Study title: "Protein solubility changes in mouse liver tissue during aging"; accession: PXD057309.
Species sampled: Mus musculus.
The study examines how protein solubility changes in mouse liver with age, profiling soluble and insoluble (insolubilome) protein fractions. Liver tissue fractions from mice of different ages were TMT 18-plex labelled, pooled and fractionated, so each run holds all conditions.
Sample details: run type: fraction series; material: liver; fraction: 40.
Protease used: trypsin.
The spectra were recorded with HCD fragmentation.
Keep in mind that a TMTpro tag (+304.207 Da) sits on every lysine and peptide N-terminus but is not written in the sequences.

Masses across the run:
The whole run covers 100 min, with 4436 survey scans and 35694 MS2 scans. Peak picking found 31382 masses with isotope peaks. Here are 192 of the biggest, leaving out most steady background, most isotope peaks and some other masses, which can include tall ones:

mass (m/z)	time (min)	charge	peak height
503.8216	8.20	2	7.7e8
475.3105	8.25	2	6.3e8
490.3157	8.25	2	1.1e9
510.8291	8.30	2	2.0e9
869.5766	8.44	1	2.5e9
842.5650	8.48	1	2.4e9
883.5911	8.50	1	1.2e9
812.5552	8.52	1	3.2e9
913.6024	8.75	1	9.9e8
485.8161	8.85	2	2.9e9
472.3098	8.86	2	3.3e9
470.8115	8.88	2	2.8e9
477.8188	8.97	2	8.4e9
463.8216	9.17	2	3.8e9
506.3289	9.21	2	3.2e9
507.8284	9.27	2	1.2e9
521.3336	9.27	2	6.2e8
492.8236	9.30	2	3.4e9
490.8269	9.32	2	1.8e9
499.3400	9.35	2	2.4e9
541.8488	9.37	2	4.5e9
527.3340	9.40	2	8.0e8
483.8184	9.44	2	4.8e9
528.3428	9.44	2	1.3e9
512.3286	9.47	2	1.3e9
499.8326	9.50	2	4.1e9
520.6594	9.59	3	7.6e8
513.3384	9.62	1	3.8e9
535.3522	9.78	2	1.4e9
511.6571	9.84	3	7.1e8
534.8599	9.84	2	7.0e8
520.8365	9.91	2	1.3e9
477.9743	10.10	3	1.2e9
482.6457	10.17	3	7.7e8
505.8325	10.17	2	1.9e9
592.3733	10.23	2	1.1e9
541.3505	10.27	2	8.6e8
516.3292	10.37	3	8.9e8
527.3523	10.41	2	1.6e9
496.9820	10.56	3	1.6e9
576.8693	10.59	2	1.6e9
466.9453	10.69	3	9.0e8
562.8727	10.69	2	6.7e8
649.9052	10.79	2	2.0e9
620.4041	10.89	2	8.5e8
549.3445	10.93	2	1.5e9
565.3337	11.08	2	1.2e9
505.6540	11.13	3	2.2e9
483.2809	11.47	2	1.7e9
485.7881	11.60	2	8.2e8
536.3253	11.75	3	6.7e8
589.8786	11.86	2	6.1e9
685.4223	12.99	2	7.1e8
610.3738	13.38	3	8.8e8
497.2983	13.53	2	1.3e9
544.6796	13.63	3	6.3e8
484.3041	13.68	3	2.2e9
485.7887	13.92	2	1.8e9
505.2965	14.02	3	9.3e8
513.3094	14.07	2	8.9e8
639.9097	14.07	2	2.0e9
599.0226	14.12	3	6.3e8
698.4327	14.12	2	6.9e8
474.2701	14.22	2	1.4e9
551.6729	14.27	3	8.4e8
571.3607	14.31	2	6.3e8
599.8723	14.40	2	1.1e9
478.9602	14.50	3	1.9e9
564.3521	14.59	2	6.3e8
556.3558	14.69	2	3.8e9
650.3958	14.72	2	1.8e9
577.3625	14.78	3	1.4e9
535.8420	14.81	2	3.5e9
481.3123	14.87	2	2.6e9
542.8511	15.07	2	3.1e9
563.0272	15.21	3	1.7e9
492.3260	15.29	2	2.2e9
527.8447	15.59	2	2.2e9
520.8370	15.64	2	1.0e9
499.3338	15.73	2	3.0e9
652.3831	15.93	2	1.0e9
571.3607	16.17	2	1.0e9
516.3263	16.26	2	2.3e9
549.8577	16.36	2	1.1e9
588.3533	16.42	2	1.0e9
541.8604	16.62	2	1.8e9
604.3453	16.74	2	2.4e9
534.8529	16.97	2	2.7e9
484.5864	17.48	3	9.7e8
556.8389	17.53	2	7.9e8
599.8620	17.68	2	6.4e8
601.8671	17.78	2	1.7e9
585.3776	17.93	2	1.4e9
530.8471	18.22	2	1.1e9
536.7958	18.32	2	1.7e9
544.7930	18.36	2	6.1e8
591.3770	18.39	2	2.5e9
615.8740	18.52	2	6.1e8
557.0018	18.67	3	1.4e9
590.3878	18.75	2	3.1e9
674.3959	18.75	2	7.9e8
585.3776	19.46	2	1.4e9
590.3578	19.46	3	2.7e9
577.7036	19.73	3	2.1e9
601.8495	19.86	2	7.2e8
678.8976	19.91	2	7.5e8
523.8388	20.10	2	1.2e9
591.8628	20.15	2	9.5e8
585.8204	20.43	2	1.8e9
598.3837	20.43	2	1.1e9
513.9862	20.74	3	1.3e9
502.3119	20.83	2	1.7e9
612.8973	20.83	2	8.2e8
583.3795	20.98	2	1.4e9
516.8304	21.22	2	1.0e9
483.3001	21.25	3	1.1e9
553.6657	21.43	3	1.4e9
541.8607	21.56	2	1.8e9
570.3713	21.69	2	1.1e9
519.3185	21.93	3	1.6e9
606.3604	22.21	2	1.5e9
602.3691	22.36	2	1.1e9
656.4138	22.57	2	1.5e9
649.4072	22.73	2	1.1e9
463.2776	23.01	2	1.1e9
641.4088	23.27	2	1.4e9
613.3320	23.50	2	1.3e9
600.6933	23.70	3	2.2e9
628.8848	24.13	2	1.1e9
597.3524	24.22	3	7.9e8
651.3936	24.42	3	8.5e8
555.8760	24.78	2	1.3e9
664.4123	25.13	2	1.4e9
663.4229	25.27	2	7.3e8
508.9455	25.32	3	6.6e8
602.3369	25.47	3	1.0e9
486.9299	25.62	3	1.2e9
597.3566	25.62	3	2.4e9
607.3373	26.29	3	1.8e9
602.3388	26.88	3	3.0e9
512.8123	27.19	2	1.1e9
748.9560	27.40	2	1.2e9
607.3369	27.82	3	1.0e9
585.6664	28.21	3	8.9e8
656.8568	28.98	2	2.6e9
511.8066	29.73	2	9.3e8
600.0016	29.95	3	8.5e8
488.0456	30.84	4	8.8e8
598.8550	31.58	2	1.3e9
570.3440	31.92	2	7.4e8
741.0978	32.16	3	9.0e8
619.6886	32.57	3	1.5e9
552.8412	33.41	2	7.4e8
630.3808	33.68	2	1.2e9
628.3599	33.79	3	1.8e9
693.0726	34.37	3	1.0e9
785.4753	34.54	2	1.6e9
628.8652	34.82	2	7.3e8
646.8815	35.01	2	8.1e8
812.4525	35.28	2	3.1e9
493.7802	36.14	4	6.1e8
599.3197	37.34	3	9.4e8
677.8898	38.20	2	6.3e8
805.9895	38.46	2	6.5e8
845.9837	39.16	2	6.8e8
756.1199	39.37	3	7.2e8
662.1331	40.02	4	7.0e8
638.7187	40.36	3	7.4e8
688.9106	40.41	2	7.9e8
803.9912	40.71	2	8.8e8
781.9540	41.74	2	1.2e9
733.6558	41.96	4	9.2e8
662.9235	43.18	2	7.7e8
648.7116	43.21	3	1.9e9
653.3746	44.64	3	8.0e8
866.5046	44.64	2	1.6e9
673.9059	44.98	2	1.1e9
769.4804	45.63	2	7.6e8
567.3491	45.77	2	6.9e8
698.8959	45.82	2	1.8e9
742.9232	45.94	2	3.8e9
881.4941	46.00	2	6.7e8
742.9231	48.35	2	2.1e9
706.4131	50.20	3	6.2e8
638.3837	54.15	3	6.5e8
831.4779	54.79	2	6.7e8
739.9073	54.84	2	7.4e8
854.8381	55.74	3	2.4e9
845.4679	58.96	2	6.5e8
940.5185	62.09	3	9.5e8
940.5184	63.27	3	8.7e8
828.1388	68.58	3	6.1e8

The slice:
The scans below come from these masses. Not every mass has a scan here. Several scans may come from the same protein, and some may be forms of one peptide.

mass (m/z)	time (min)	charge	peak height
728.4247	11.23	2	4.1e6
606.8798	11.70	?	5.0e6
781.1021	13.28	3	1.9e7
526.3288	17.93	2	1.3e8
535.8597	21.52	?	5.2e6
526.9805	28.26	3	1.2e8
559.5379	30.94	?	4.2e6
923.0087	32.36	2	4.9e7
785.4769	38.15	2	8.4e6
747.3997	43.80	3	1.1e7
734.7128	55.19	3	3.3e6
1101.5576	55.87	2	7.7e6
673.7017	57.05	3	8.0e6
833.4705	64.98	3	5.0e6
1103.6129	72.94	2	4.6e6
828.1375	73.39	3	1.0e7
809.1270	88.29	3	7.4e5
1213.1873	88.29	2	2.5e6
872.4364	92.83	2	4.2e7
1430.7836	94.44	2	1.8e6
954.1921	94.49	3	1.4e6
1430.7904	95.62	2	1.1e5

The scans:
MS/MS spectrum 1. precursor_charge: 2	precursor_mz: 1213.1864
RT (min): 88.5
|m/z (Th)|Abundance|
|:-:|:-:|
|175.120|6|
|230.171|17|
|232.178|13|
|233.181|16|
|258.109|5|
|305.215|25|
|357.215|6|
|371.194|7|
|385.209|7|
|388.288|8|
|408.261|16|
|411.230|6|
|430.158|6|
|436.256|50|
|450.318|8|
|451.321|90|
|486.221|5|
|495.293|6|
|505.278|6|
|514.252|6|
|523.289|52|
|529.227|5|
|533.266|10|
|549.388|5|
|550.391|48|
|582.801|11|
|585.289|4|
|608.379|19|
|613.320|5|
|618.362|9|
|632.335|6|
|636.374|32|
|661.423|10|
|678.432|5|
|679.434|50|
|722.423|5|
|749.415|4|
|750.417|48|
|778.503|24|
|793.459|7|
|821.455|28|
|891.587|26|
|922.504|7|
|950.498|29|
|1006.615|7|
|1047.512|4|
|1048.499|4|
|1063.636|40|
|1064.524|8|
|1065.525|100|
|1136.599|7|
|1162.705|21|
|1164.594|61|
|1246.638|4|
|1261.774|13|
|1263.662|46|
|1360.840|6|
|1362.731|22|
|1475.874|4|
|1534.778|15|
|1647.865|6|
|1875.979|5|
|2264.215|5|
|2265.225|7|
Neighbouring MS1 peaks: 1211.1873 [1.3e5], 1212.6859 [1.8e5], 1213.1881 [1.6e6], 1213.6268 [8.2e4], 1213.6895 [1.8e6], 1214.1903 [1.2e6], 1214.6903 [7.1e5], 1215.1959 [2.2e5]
Proposed sequence: MSINAEDVVVGDLVEVK (99%)
Assignments: 451.32 -> y_1, 550.39 -> y_2, 679.43 -> y_3, 778.50 -> y_4, 891.59 -> y_5, 1006.62 -> y_6, 1063.64 -> y_7, 1162.71 -> y_8, 1261.77 -> y_9, 1360.84 -> y_10, 1475.87 -> y_11, 436.26 -> b_1, 523.29 -> b_2, 636.37 -> b_3, 750.42 -> b_4, 821.46 -> b_5, 950.50 -> b_6, 1065.53 -> b_7, 1164.59 -> b_8, 1263.66 -> b_9, 1362.73 -> b_10, 1534.78 -> b_12, 1647.87 -> b_13, 1875.98 -> b_15, 661.42 -> y_3-H2O, 505.28 -> b_2-H2O, 618.36 -> b_3-H2O, 1047.51 -> b_7-H2O, 1048.50 -> b_7-NH3, 1246.64 -> b_9-NH3, 408.26 -> a_1, 495.29 -> a_2, 608.38 -> a_3, 722.42 -> a_4, 793.46 -> a_5, 922.50 -> a_6, 1136.60 -> a_8, 371.19 -> internal-VVGD, 385.21 -> internal-VGDL, 430.16 -> internal-NAED, 305.22 -> intact tag

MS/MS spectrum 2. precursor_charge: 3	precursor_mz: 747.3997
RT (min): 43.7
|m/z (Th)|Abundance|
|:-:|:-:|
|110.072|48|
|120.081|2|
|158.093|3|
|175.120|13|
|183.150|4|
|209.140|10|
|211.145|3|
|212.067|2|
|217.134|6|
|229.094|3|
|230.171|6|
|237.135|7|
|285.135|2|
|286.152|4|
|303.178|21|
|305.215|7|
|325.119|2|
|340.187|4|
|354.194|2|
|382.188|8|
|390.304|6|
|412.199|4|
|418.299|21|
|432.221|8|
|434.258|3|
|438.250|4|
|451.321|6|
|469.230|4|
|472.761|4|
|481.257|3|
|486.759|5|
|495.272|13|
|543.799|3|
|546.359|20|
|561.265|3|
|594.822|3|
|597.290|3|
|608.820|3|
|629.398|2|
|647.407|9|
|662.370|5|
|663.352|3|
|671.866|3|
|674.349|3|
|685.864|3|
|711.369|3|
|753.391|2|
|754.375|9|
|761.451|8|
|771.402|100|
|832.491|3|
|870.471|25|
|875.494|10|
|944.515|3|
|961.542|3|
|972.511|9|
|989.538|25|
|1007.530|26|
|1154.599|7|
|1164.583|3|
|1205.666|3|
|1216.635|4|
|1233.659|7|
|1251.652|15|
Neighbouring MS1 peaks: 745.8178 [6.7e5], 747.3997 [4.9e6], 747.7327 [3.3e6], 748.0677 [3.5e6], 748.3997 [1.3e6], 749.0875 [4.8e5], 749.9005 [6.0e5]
Proposed sequence: IQTNNNPFHVPIEEQR (99%)
Assignments: 175.12 -> y_1, 303.18 -> y_2, 432.22 -> y_3, 561.27 -> y_4, 674.35 -> y_5, 771.40 -> y_6, 870.47 -> y_7, 1007.53 -> y_8, 1154.60 -> y_9, 1251.65 -> y_10, 418.30 -> b_1, 546.36 -> b_2, 647.41 -> b_3, 761.45 -> b_4, 875.49 -> b_5, 989.54 -> b_6, 1233.66 -> b_8, 685.86 -> b_9^2, 158.09 -> y_1-NH3, 286.15 -> y_2-NH3, 753.39 -> y_6-H2O, 754.38 -> y_6-NH3, 629.40 -> b_3-H2O, 972.51 -> b_6-NH3, 1216.64 -> b_8-NH3, 390.30 -> a_1, 961.54 -> a_6, 1205.67 -> a_8, 183.15 -> internal-PI-CO, 209.14 -> internal-HV-CO, 211.15 -> internal-PI, 229.09 -> internal-NN, 237.14 -> internal-HV, 285.14 -> internal-FH, 340.19 -> internal-PIE, 382.19 -> internal-PFH, 469.23 -> internal-PIEE, 481.26 -> internal-PFHV, 597.29 -> internal-PIEEQ, 110.07 -> imm H, 120.08 -> imm F, 305.22 -> intact tag

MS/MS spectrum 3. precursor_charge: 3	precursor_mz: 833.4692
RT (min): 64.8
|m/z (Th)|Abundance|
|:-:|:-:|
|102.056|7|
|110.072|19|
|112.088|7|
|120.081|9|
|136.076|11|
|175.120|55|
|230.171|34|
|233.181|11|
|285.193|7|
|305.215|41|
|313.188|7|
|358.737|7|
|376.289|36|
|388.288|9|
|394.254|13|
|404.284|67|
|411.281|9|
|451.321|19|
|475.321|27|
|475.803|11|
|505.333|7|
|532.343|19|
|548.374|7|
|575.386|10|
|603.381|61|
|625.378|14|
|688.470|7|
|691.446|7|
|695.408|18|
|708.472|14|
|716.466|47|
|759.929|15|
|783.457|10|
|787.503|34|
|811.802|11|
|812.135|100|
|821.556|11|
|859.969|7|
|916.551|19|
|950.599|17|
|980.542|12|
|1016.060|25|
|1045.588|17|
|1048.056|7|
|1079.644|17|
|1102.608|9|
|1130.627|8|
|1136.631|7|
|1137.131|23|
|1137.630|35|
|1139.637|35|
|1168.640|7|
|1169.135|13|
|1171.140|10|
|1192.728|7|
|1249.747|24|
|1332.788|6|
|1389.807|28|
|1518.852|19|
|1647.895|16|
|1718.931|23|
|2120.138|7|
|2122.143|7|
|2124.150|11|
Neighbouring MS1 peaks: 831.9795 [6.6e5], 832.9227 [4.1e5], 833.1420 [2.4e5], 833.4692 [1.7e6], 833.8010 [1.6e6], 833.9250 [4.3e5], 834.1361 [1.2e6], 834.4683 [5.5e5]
Proposed sequence: VAGALAEEGM[Oxidation]GLEEITKR (99%)
Assignments: 175.12 -> y_1, 708.47 -> y_3, 821.56 -> y_4, 411.28 -> y_4^2, 950.60 -> y_5, 475.80 -> y_5^2, 1079.64 -> y_6, 1192.73 -> y_7, 1249.75 -> y_8, 625.38 -> y_8^2, 1048.06 -> y_17^2, 404.28 -> b_1, 475.32 -> b_2, 532.34 -> b_3, 603.38 -> b_4, 716.47 -> b_5, 787.50 -> b_6, 916.55 -> b_7, 1045.59 -> b_8, 1102.61 -> b_9, 691.45 -> y_3-NH3, 1332.79 -> y_9-CH4SO, 1389.81 -> y_10-CH4SO, 1518.85 -> y_11-CH4SO, 1647.90 -> y_12-CH4SO, 1718.93 -> y_13-CH4SO, 1016.06 -> y_17-CH4SO^2, 376.29 -> a_1, 575.39 -> a_4, 688.47 -> a_5, 812.14 -> p-CH4SO^3, 313.19 -> internal-AGAL, 102.06 -> imm E, 112.09 -> imm R-NH3, 305.22 -> intact tag

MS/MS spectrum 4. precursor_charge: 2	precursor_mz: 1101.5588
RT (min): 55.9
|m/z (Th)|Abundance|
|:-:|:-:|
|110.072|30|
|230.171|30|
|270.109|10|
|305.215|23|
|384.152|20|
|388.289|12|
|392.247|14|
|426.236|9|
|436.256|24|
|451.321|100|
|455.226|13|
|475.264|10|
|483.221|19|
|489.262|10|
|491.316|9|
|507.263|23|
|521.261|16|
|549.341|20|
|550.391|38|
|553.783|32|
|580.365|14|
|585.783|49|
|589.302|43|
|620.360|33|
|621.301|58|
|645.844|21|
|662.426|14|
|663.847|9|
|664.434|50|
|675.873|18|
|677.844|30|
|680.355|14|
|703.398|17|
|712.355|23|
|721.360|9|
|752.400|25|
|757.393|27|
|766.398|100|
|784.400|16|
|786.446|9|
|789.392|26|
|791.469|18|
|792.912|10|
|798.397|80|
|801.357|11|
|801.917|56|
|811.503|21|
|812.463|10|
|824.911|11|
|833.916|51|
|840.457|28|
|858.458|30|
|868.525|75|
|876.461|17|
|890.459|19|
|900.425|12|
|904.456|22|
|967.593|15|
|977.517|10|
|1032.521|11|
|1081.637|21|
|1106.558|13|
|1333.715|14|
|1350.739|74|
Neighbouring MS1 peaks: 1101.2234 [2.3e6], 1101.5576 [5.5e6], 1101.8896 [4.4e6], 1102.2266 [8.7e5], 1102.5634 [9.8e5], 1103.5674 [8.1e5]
Proposed sequence: MLLEYTDSSYDEK (90%)
Assignments: 451.32 -> y_1, 580.37 -> y_2, 858.46 -> y_4, 1032.52 -> y_6, 436.26 -> b_1, 549.34 -> b_2, 662.43 -> b_3, 791.47 -> b_4, 305.22 -> intact tag

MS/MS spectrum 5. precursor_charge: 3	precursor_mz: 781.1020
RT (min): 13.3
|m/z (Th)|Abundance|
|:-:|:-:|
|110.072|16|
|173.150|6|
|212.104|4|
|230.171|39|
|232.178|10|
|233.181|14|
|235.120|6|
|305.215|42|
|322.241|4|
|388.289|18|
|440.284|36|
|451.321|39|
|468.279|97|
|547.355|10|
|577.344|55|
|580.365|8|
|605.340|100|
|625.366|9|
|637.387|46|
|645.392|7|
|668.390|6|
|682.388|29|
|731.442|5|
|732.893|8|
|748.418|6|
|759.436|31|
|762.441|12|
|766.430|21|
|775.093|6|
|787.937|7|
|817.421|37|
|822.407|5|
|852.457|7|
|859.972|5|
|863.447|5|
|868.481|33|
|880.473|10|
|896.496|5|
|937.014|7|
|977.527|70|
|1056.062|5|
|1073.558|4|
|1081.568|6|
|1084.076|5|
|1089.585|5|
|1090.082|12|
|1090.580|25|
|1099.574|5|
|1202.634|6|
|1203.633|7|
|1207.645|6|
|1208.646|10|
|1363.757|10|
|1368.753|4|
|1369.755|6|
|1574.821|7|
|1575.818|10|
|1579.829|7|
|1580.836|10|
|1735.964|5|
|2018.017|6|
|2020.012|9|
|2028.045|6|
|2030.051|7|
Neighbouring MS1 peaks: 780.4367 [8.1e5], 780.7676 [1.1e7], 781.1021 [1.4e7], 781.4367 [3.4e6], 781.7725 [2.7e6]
Proposed sequence: YHPDKNPNEGEK picked at isotope +1 (90%)
Assignments: 451.32 -> y_1, 580.37 -> y_2, 637.39 -> y_3, 766.43 -> y_4, 880.47 -> y_5, 977.53 -> y_6, 762.44 -> y_8^2, 1735.96 -> y_10, 868.48 -> y_10^2, 937.01 -> y_11^2, 468.28 -> b_1, 605.34 -> b_2, 817.42 -> b_4, 625.37 -> b_5^2, 1363.76 -> b_6, 682.39 -> b_6^2, 787.94 -> b_8^2, 852.46 -> b_9^2, 748.42 -> y_4-H2O, 863.45 -> y_5-NH3, 1073.56 -> y_7-H2O, 859.97 -> y_10-NH3^2, 440.28 -> a_1, 577.34 -> a_2, 775.09 -> p-NH3^3, 212.10 -> internal-NP, 235.12 -> internal-HP, 547.36 -> internal-KN, 645.39 -> internal-PDK, 759.44 -> internal-PDKN, 110.07 -> imm H, 305.22 -> intact tag

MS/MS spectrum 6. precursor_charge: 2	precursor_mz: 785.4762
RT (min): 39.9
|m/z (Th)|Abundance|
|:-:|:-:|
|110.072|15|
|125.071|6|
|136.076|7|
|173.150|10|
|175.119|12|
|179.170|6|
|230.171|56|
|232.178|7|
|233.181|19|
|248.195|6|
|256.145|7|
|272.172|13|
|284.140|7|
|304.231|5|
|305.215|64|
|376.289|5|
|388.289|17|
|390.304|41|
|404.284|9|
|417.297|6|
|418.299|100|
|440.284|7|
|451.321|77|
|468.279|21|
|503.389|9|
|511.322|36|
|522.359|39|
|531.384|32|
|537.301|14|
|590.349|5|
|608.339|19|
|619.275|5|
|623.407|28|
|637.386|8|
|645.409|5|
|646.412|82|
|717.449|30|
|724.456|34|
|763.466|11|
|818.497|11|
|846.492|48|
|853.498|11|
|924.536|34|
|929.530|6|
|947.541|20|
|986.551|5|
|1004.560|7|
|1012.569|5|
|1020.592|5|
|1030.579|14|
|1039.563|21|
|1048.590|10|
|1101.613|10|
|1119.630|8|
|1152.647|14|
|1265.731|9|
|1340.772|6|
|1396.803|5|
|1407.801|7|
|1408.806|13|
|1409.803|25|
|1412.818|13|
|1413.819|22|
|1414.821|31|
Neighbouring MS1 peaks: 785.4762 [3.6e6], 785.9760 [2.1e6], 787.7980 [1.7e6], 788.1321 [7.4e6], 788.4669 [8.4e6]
Proposed sequence: LIDAETTAK (99%)
Assignments: 451.32 -> y_1, 522.36 -> y_2, 623.41 -> y_3, 724.46 -> y_4, 853.50 -> y_5, 924.54 -> y_6, 1039.56 -> y_7, 1152.65 -> y_8, 418.30 -> b_1, 531.38 -> b_2, 646.41 -> b_3, 717.45 -> b_4, 846.49 -> b_5, 947.54 -> b_6, 1048.59 -> b_7, 1119.63 -> b_8, 929.53 -> b_6-H2O, 1030.58 -> b_7-H2O, 1101.61 -> b_8-H2O, 390.30 -> a_1, 503.39 -> a_2, 818.50 -> a_5, 1020.59 -> a_7, 305.22 -> intact tag

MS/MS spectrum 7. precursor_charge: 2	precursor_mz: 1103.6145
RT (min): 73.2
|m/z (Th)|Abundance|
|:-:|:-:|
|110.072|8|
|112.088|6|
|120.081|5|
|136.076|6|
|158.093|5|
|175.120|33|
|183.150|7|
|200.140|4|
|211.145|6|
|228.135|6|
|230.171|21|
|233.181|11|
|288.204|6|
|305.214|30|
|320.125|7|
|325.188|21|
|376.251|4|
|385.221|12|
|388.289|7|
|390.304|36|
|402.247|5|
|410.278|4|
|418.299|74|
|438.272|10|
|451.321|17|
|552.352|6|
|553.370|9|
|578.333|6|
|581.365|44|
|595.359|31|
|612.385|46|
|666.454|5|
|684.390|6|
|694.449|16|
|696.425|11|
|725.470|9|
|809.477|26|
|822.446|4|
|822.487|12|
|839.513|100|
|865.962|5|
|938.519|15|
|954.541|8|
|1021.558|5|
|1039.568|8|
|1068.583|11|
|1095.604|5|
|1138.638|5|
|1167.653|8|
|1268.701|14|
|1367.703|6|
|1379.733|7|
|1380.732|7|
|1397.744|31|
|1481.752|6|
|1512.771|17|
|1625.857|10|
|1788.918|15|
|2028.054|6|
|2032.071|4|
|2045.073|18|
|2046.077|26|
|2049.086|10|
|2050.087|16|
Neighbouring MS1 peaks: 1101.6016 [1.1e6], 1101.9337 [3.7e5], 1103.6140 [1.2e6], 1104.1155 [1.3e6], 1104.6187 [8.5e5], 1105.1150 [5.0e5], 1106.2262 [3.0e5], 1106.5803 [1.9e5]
Proposed sequence: LYIDETVNDNIPLNLR (99%)
Assignments: 175.12 -> y_1, 288.20 -> y_2, 402.25 -> y_3, 612.39 -> y_5, 725.47 -> y_6, 839.51 -> y_7, 954.54 -> y_8, 1068.58 -> y_9, 1167.65 -> y_10, 1268.70 -> y_11, 1397.74 -> y_12, 1512.77 -> y_13, 1625.86 -> y_14, 1788.92 -> y_15, 418.30 -> b_1, 581.37 -> b_2, 694.45 -> b_3, 809.48 -> b_4, 938.52 -> b_5, 1039.57 -> b_6, 1138.64 -> b_7, 1367.70 -> b_9, 1481.75 -> b_10, 158.09 -> y_1-NH3, 385.22 -> y_3-NH3, 595.36 -> y_5-NH3, 822.49 -> y_7-NH3, 1379.73 -> y_12-H2O, 1021.56 -> b_6-H2O, 390.30 -> a_1, 553.37 -> a_2, 666.45 -> a_3, 183.15 -> internal-IP-CO, 200.14 -> internal-NI-CO, 211.15 -> internal-IP, 228.14 -> internal-NI, 325.19 -> internal-NIP, 438.27 -> internal-NIPL, 112.09 -> imm R-NH3, 136.08 -> imm Y, 305.21 -> intact tag, 1380.73 -> y_12-H2O isotope

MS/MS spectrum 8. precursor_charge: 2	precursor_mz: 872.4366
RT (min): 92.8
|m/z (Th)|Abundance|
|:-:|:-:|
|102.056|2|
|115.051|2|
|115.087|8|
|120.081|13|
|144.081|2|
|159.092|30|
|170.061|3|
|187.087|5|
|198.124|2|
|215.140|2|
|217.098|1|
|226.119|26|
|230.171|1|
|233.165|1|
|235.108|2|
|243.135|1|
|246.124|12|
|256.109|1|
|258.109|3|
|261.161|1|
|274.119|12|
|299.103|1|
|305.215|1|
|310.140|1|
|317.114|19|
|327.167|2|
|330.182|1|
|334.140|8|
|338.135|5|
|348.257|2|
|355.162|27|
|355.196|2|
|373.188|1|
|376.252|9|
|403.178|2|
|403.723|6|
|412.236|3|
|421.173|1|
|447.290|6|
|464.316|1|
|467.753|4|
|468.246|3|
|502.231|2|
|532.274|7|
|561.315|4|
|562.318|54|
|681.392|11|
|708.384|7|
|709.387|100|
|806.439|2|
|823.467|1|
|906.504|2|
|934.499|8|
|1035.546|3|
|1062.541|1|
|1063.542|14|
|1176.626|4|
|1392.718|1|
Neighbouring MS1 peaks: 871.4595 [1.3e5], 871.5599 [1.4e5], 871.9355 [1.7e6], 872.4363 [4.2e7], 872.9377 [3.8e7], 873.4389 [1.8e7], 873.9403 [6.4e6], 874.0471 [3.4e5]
Proposed sequence: AADFPQELFSWE (99%)
Assignments: 334.14 -> y_2, 421.17 -> y_3, 376.25 -> b_1, 447.29 -> b_2, 562.32 -> b_3, 709.39 -> b_4, 806.44 -> b_5, 934.50 -> b_6, 1063.54 -> b_7, 1176.63 -> b_8, 1392.72 -> b_10-H2O, 348.26 -> a_1, 681.39 -> a_4, 906.50 -> a_6, 1035.55 -> a_7, 198.12 -> internal-PQ-CO, 215.14 -> internal-EL-CO, 217.10 -> internal-FS-H2O, 226.12 -> internal-PQ, 233.17 -> internal-LF-CO, 235.11 -> internal-FS, 243.14 -> internal-EL, 246.12 -> internal-SW-CO, 256.11 -> internal-SW-H2O, 258.11 -> internal-QE, 261.16 -> internal-LF, 274.12 -> internal-SW, 355.16 -> internal-PQE, 373.19 -> internal-FPQ, 468.25 -> internal-PQEL, 502.23 -> internal-FPQE, 102.06 -> imm E, 120.08 -> imm F, 159.09 -> imm W, 305.22 -> intact tag

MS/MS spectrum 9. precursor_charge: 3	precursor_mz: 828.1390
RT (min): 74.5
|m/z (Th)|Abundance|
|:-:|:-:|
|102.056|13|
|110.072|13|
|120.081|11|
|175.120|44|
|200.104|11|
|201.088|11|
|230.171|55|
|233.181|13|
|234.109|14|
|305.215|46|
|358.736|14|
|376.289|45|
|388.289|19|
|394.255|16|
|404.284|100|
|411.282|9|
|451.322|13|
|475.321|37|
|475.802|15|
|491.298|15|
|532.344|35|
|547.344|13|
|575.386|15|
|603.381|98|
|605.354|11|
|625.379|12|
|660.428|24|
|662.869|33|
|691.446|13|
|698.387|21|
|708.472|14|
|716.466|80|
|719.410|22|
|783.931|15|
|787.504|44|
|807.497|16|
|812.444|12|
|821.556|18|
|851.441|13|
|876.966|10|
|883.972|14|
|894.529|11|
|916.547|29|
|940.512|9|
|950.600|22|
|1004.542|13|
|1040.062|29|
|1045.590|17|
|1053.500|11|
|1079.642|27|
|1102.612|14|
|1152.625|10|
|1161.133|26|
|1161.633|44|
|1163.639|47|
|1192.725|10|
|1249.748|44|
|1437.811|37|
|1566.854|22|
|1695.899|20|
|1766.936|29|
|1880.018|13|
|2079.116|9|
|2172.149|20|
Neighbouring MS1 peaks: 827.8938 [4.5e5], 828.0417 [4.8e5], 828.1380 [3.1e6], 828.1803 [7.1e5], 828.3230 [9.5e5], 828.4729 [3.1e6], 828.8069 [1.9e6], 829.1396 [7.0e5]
Compared with scan 3, this peptide measures about 15.99 Da lighter. Shared peaks include scan 3's y_4, y_4^2, y_5, y_5^2, y_6, y_7, y_8 and y_8^2. Shifted by that mass, divided by the ion's charge: that scan's y_17^2 to 1040.06.
Proposed sequence: VAGALAEEGMGLEEITKR (99%)
Assignments: 175.12 -> y_1, 708.47 -> y_3, 821.56 -> y_4, 411.28 -> y_4^2, 950.60 -> y_5, 475.80 -> y_5^2, 1079.64 -> y_6, 1192.73 -> y_7, 1249.75 -> y_8, 625.38 -> y_8^2, 1437.81 -> y_10, 719.41 -> y_10^2, 1566.85 -> y_11, 783.93 -> y_11^2, 1695.90 -> y_12, 1766.94 -> y_13, 883.97 -> y_13^2, 1880.02 -> y_14, 940.51 -> y_14^2, 1004.54 -> y_16^2, 2079.12 -> y_17, 1040.06 -> y_17^2, 404.28 -> b_1, 475.32 -> b_2, 532.34 -> b_3, 603.38 -> b_4, 716.47 -> b_5, 787.50 -> b_6, 916.55 -> b_7, 1045.59 -> b_8, 1102.61 -> b_9, 691.45 -> y_3-NH3, 376.29 -> a_1, 575.39 -> a_4, 200.10 -> internal-AGA, 201.09 -> internal-AE, 102.06 -> imm E, 305.22 -> intact tag

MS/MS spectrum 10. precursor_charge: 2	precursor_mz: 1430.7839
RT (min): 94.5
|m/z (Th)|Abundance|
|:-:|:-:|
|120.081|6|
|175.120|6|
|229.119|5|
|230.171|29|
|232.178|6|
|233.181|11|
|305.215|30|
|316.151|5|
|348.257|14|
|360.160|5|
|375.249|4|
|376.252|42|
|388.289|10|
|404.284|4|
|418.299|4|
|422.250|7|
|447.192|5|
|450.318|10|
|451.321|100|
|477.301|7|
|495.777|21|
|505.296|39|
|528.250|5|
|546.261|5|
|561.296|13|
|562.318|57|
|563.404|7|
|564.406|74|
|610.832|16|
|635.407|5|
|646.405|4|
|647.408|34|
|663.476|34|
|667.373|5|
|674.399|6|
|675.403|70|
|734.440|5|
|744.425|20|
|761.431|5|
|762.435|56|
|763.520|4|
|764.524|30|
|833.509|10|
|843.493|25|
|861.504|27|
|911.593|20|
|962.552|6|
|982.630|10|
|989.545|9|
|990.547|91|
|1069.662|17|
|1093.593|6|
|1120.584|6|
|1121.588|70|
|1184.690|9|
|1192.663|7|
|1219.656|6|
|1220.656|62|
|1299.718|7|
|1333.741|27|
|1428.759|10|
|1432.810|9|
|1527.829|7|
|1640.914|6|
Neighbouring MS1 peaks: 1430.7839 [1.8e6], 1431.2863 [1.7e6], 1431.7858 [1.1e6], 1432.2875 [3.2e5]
Proposed sequence: AEGISVEMVIVEDDSAFTVLK (99%)
Assignments: 451.32 -> y_1, 564.41 -> y_2, 663.48 -> y_3, 764.52 -> y_4, 911.59 -> y_5, 982.63 -> y_6, 1069.66 -> y_7, 1184.69 -> y_8, 1299.72 -> y_9, 1428.76 -> y_10, 1527.83 -> y_11, 1640.91 -> y_12, 1093.59 -> y_17^2, 376.25 -> b_1, 505.30 -> b_2, 562.32 -> b_3, 675.40 -> b_4, 762.44 -> b_5, 861.50 -> b_6, 990.55 -> b_7, 1121.59 -> b_8, 1220.66 -> b_9, 1333.74 -> b_10, 1432.81 -> b_11, 744.43 -> b_5-H2O, 843.49 -> b_6-H2O, 348.26 -> a_1, 477.30 -> a_2, 647.41 -> a_4, 734.44 -> a_5, 833.51 -> a_6, 962.55 -> a_7, 1192.66 -> a_9, 229.12 -> internal-VE, 316.15 -> internal-SVE, 360.16 -> internal-VEM, 447.19 -> internal-SVEM, 120.08 -> imm F, 305.22 -> intact tag

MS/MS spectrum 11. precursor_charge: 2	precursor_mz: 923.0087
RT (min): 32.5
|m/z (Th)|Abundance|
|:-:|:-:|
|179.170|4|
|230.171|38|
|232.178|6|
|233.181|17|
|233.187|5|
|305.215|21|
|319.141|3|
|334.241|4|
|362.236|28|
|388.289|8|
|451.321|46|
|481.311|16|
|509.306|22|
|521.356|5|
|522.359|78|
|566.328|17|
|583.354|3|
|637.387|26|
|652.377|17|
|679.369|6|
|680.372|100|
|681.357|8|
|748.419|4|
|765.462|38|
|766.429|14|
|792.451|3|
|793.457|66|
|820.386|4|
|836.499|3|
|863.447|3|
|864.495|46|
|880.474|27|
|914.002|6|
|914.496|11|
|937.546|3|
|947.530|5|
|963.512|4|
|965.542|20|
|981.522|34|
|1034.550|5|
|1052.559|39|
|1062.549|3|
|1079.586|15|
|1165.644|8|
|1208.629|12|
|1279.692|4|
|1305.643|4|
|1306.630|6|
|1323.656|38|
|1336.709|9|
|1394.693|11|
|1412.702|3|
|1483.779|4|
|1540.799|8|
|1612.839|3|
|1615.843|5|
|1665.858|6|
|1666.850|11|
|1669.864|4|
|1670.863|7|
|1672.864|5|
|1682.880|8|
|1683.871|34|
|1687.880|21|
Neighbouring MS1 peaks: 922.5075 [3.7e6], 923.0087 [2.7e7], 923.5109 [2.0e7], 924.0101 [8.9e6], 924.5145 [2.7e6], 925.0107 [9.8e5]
Proposed sequence: GFGNIATNEDAK (99%)
Assignments: 451.32 -> y_1, 522.36 -> y_2, 637.39 -> y_3, 766.43 -> y_4, 880.47 -> y_5, 981.52 -> y_6, 1052.56 -> y_7, 1165.64 -> y_8, 1279.69 -> y_9, 1336.71 -> y_10, 1483.78 -> y_11, 362.24 -> b_1, 509.31 -> b_2, 566.33 -> b_3, 680.37 -> b_4, 793.46 -> b_5, 864.50 -> b_6, 965.54 -> b_7, 1079.59 -> b_8, 1208.63 -> b_9, 1323.66 -> b_10, 1394.69 -> b_11, 748.42 -> y_4-H2O, 863.45 -> y_5-NH3, 963.51 -> y_6-H2O, 1034.55 -> y_7-H2O, 947.53 -> b_7-H2O, 1062.55 -> b_8-NH3, 1305.64 -> b_10-H2O, 1306.63 -> b_10-NH3, 334.24 -> a_1, 481.31 -> a_2, 652.38 -> a_4, 765.46 -> a_5, 836.50 -> a_6, 937.55 -> a_7, 914.00 -> p-H2O^2, 914.50 -> p-NH3^2, 319.14 -> internal-FGN, 305.22 -> intact tag

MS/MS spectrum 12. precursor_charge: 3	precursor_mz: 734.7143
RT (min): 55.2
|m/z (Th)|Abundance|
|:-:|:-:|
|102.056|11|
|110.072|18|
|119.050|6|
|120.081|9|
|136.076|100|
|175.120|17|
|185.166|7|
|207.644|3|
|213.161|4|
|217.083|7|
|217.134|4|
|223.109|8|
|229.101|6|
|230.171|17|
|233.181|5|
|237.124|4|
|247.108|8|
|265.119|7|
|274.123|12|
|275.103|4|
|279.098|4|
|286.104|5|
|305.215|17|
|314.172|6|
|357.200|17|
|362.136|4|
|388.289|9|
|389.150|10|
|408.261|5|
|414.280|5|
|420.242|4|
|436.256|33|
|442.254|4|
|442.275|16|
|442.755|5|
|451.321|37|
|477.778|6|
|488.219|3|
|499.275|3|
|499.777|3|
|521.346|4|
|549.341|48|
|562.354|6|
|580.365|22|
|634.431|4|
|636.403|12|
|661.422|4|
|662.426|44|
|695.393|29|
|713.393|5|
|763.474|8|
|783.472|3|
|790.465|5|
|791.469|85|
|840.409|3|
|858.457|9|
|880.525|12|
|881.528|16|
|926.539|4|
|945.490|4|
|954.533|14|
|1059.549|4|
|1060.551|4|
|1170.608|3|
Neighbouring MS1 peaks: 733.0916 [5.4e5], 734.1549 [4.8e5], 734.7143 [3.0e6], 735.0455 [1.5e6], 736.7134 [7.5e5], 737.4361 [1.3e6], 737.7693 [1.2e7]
Same neutral mass as scan 4, in a different charge state. Recurring here: scan 4's b_1, b_2, b_3, b_4, y_1, y_2 and y_4.
Proposed sequence: MLLEYTDSSYDEK (99%)
Assignments: 451.32 -> y_1, 580.37 -> y_2, 695.39 -> y_3, 858.46 -> y_4, 945.49 -> y_5, 436.26 -> b_1, 549.34 -> b_2, 662.43 -> b_3, 791.47 -> b_4, 954.53 -> b_5, 1170.61 -> b_7, 562.35 -> y_2-H2O, 408.26 -> a_1, 521.35 -> a_2, 634.43 -> a_3, 763.47 -> a_4, 926.54 -> a_5, 217.08 -> internal-TD, 237.12 -> internal-YT-CO, 247.11 -> internal-YT-H2O, 265.12 -> internal-YT, 279.10 -> internal-YD, 102.06 -> imm E, 136.08 -> imm Y, 305.22 -> intact tag

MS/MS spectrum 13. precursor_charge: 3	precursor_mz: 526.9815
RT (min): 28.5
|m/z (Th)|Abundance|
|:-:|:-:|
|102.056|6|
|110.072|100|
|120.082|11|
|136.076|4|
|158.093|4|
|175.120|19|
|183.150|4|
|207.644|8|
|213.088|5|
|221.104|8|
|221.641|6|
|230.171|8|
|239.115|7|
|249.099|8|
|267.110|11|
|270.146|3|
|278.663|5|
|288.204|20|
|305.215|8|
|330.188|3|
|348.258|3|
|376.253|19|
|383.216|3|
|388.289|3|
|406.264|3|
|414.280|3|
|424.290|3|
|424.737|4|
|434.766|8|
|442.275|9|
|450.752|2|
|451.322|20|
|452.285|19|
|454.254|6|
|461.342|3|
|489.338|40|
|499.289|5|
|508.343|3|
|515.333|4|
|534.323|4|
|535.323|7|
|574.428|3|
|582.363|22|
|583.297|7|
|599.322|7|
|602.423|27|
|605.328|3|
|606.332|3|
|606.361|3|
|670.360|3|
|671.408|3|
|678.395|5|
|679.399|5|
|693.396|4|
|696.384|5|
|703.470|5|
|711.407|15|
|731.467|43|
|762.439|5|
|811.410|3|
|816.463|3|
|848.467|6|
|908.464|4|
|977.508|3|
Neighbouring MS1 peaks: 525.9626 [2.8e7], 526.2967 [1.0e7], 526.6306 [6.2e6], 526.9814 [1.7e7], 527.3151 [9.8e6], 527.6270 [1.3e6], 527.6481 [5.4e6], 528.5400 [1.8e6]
Proposed sequence: ALIEHEMK (99%)
Assignments: 451.32 -> y_1, 582.36 -> y_2, 711.41 -> y_3, 848.47 -> y_4, 424.74 -> y_4^2, 977.51 -> y_5, 376.25 -> b_1, 489.34 -> b_2, 602.42 -> b_3, 731.47 -> b_4, 434.77 -> b_5^2, 499.29 -> b_6^2, 693.40 -> y_3-H2O, 348.26 -> a_1, 461.34 -> a_2, 574.43 -> a_3, 703.47 -> a_4, 239.12 -> internal-EH-CO, 249.10 -> internal-EH-H2O, 267.11 -> internal-EH, 102.06 -> imm E, 110.07 -> imm H, 305.22 -> intact tag

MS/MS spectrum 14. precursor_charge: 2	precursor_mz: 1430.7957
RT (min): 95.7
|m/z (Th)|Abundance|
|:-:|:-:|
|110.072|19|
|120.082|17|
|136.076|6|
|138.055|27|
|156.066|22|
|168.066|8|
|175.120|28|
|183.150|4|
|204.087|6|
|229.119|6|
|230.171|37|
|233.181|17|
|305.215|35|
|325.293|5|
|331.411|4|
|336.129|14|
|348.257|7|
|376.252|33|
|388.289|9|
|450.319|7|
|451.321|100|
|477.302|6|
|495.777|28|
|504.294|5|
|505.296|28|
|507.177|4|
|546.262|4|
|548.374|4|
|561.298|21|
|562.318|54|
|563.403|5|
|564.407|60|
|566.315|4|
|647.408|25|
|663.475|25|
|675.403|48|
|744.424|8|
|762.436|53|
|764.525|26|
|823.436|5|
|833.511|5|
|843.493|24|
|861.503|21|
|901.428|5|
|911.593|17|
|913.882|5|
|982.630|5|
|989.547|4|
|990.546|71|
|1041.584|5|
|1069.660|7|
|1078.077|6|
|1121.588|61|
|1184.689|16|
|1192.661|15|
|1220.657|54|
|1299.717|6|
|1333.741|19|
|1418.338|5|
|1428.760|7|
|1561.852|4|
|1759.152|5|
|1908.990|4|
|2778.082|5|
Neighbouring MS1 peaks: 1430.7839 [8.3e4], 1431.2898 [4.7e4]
Same precursor as scan 10. The peaks in common include scan 10's y_3, y_4, y_5, y_6, y_7, y_8, y_9 and y_10.
Proposed sequence: AEGISVEMVIVEDDSAFTVLK (90%)
Assignments: 451.32 -> y_1, 564.41 -> y_2, 663.48 -> y_3, 764.53 -> y_4, 911.59 -> y_5, 982.63 -> y_6, 1069.66 -> y_7, 1184.69 -> y_8, 1299.72 -> y_9, 1428.76 -> y_10, 376.25 -> b_1, 505.30 -> b_2, 562.32 -> b_3, 675.40 -> b_4, 762.44 -> b_5, 861.50 -> b_6, 990.55 -> b_7, 1121.59 -> b_8, 1220.66 -> b_9, 1333.74 -> b_10, 1561.85 -> b_12, 744.42 -> b_5-H2O, 843.49 -> b_6-H2O, 348.26 -> a_1, 477.30 -> a_2, 647.41 -> a_4, 833.51 -> a_6, 1192.66 -> a_9, 229.12 -> internal-VE, 120.08 -> imm F, 305.22 -> intact tag

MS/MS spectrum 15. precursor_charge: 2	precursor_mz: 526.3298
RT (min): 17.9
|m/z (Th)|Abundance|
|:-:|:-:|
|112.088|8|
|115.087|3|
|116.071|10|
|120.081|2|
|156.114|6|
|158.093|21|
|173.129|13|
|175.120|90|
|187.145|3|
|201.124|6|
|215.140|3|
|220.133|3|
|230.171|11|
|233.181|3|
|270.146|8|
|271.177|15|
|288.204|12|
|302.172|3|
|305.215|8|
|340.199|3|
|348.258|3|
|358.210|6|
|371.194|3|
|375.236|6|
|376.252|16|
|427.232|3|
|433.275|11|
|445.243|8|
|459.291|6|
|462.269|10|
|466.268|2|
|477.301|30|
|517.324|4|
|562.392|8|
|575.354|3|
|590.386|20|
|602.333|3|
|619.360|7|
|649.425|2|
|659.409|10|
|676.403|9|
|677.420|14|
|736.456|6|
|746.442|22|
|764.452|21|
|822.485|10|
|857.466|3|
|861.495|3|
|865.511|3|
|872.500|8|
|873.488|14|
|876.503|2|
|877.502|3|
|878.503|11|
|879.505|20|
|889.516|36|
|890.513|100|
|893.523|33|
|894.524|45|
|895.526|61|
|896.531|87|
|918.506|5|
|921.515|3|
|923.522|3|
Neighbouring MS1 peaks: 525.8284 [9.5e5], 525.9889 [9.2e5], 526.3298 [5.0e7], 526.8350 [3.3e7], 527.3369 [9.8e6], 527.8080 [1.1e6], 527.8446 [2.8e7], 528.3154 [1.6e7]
Proposed sequence: ATLSSIR (99%)
Assignments: 175.12 -> y_1, 288.20 -> y_2, 375.24 -> y_3, 462.27 -> y_4, 575.35 -> y_5, 676.40 -> y_6, 376.25 -> b_1, 477.30 -> b_2, 590.39 -> b_3, 677.42 -> b_4, 764.45 -> b_5, 158.09 -> y_1-NH3, 271.18 -> y_2-NH3, 358.21 -> y_3-NH3, 445.24 -> y_4-NH3, 459.29 -> b_2-H2O, 659.41 -> b_4-H2O, 746.44 -> b_5-H2O, 348.26 -> a_1, 562.39 -> a_3, 649.43 -> a_4, 736.46 -> a_5, 517.32 -> p-H2O^2, 302.17 -> internal-TLS, 112.09 -> imm R-NH3, 305.22 -> intact tag

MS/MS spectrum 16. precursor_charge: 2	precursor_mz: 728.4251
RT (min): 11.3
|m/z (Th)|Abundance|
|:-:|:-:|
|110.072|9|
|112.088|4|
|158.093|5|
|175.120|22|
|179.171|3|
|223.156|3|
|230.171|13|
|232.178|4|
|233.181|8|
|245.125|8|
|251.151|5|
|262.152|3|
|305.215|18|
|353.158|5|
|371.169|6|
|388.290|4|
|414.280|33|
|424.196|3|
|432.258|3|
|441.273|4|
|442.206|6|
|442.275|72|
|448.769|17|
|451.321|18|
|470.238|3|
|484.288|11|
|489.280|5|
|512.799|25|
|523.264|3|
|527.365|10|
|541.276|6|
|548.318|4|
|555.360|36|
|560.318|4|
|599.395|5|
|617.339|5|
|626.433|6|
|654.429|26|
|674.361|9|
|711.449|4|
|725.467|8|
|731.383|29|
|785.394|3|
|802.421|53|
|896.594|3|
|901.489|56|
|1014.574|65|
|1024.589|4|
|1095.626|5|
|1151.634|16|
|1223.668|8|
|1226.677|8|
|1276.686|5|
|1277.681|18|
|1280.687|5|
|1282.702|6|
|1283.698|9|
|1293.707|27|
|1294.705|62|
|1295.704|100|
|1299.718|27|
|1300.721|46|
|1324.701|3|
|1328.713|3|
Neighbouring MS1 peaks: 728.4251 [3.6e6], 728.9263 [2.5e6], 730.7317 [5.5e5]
Proposed sequence: HLVAGGGAGAVSR (99%)
Assignments: 175.12 -> y_1, 262.15 -> y_2, 432.26 -> y_4, 489.28 -> y_5, 560.32 -> y_6, 617.34 -> y_7, 674.36 -> y_8, 731.38 -> y_9, 802.42 -> y_10, 901.49 -> y_11, 1014.57 -> y_12, 442.28 -> b_1, 555.36 -> b_2, 654.43 -> b_3, 725.47 -> b_4, 448.77 -> b_7^2, 484.29 -> b_8^2, 1024.59 -> b_9, 512.80 -> b_9^2, 1095.63 -> b_10, 548.32 -> b_10^2, 158.09 -> y_1-NH3, 245.13 -> y_2-NH3, 785.39 -> y_10-NH3, 414.28 -> a_1, 527.37 -> a_2, 626.43 -> a_3, 110.07 -> imm H, 112.09 -> imm R-NH3, 305.22 -> intact tag

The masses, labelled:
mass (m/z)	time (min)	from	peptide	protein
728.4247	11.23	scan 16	HLVAGGGAGAVSR	Slc25a25
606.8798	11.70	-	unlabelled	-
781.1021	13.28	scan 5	YHPDKNPNEGEK picked at isotope +1	-
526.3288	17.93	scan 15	ATLSSIR	Rpl28
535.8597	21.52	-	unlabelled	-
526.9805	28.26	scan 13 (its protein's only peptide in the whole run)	ALIEHEMK	Lypla2 (rests on one peptide)
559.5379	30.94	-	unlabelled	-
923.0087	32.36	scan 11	GFGNIATNEDAK	Fgb
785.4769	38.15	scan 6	LIDAETTAK	Tkfc
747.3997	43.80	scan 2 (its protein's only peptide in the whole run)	IQTNNNPFHVPIEEQR	Rela (rests on one peptide)
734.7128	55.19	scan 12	MLLEYTDSSYDEK	Gstm1
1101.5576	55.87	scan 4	MLLEYTDSSYDEK	Gstm1
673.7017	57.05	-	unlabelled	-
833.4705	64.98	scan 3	VAGALAEEGM[Oxidation]GLEEITKR	Tkfc
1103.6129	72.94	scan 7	LYIDETVNDNIPLNLR	Fgb
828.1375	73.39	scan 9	VAGALAEEGMGLEEITKR	Tkfc
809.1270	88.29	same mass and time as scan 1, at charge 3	MSINAEDVVVGDLVEVK	Atp1a1
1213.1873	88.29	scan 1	MSINAEDVVVGDLVEVK	Atp1a1
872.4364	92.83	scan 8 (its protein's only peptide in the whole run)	AADFPQELFSWE	Sult2a8 (rests on one peptide)
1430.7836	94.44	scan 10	AEGISVEMVIVEDDSAFTVLK	Tkfc
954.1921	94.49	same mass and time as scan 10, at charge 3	AEGISVEMVIVEDDSAFTVLK	Tkfc
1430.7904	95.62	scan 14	AEGISVEMVIVEDDSAFTVLK	Tkfc

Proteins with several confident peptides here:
- Scans 3, 6, 9, 10 and 14: 3 peptides of Triokinase/FMN cyclase (Tkfc, Q8VC30). These scans cover residues 127-147, 163-180 and 326-334 of its 578 residues.
- Scans 7 and 11: 2 peptides of Fibrinogen beta chain (Fgb, Q8K0E8). These scans cover residues 171-186 and 292-303 of its 481 residues.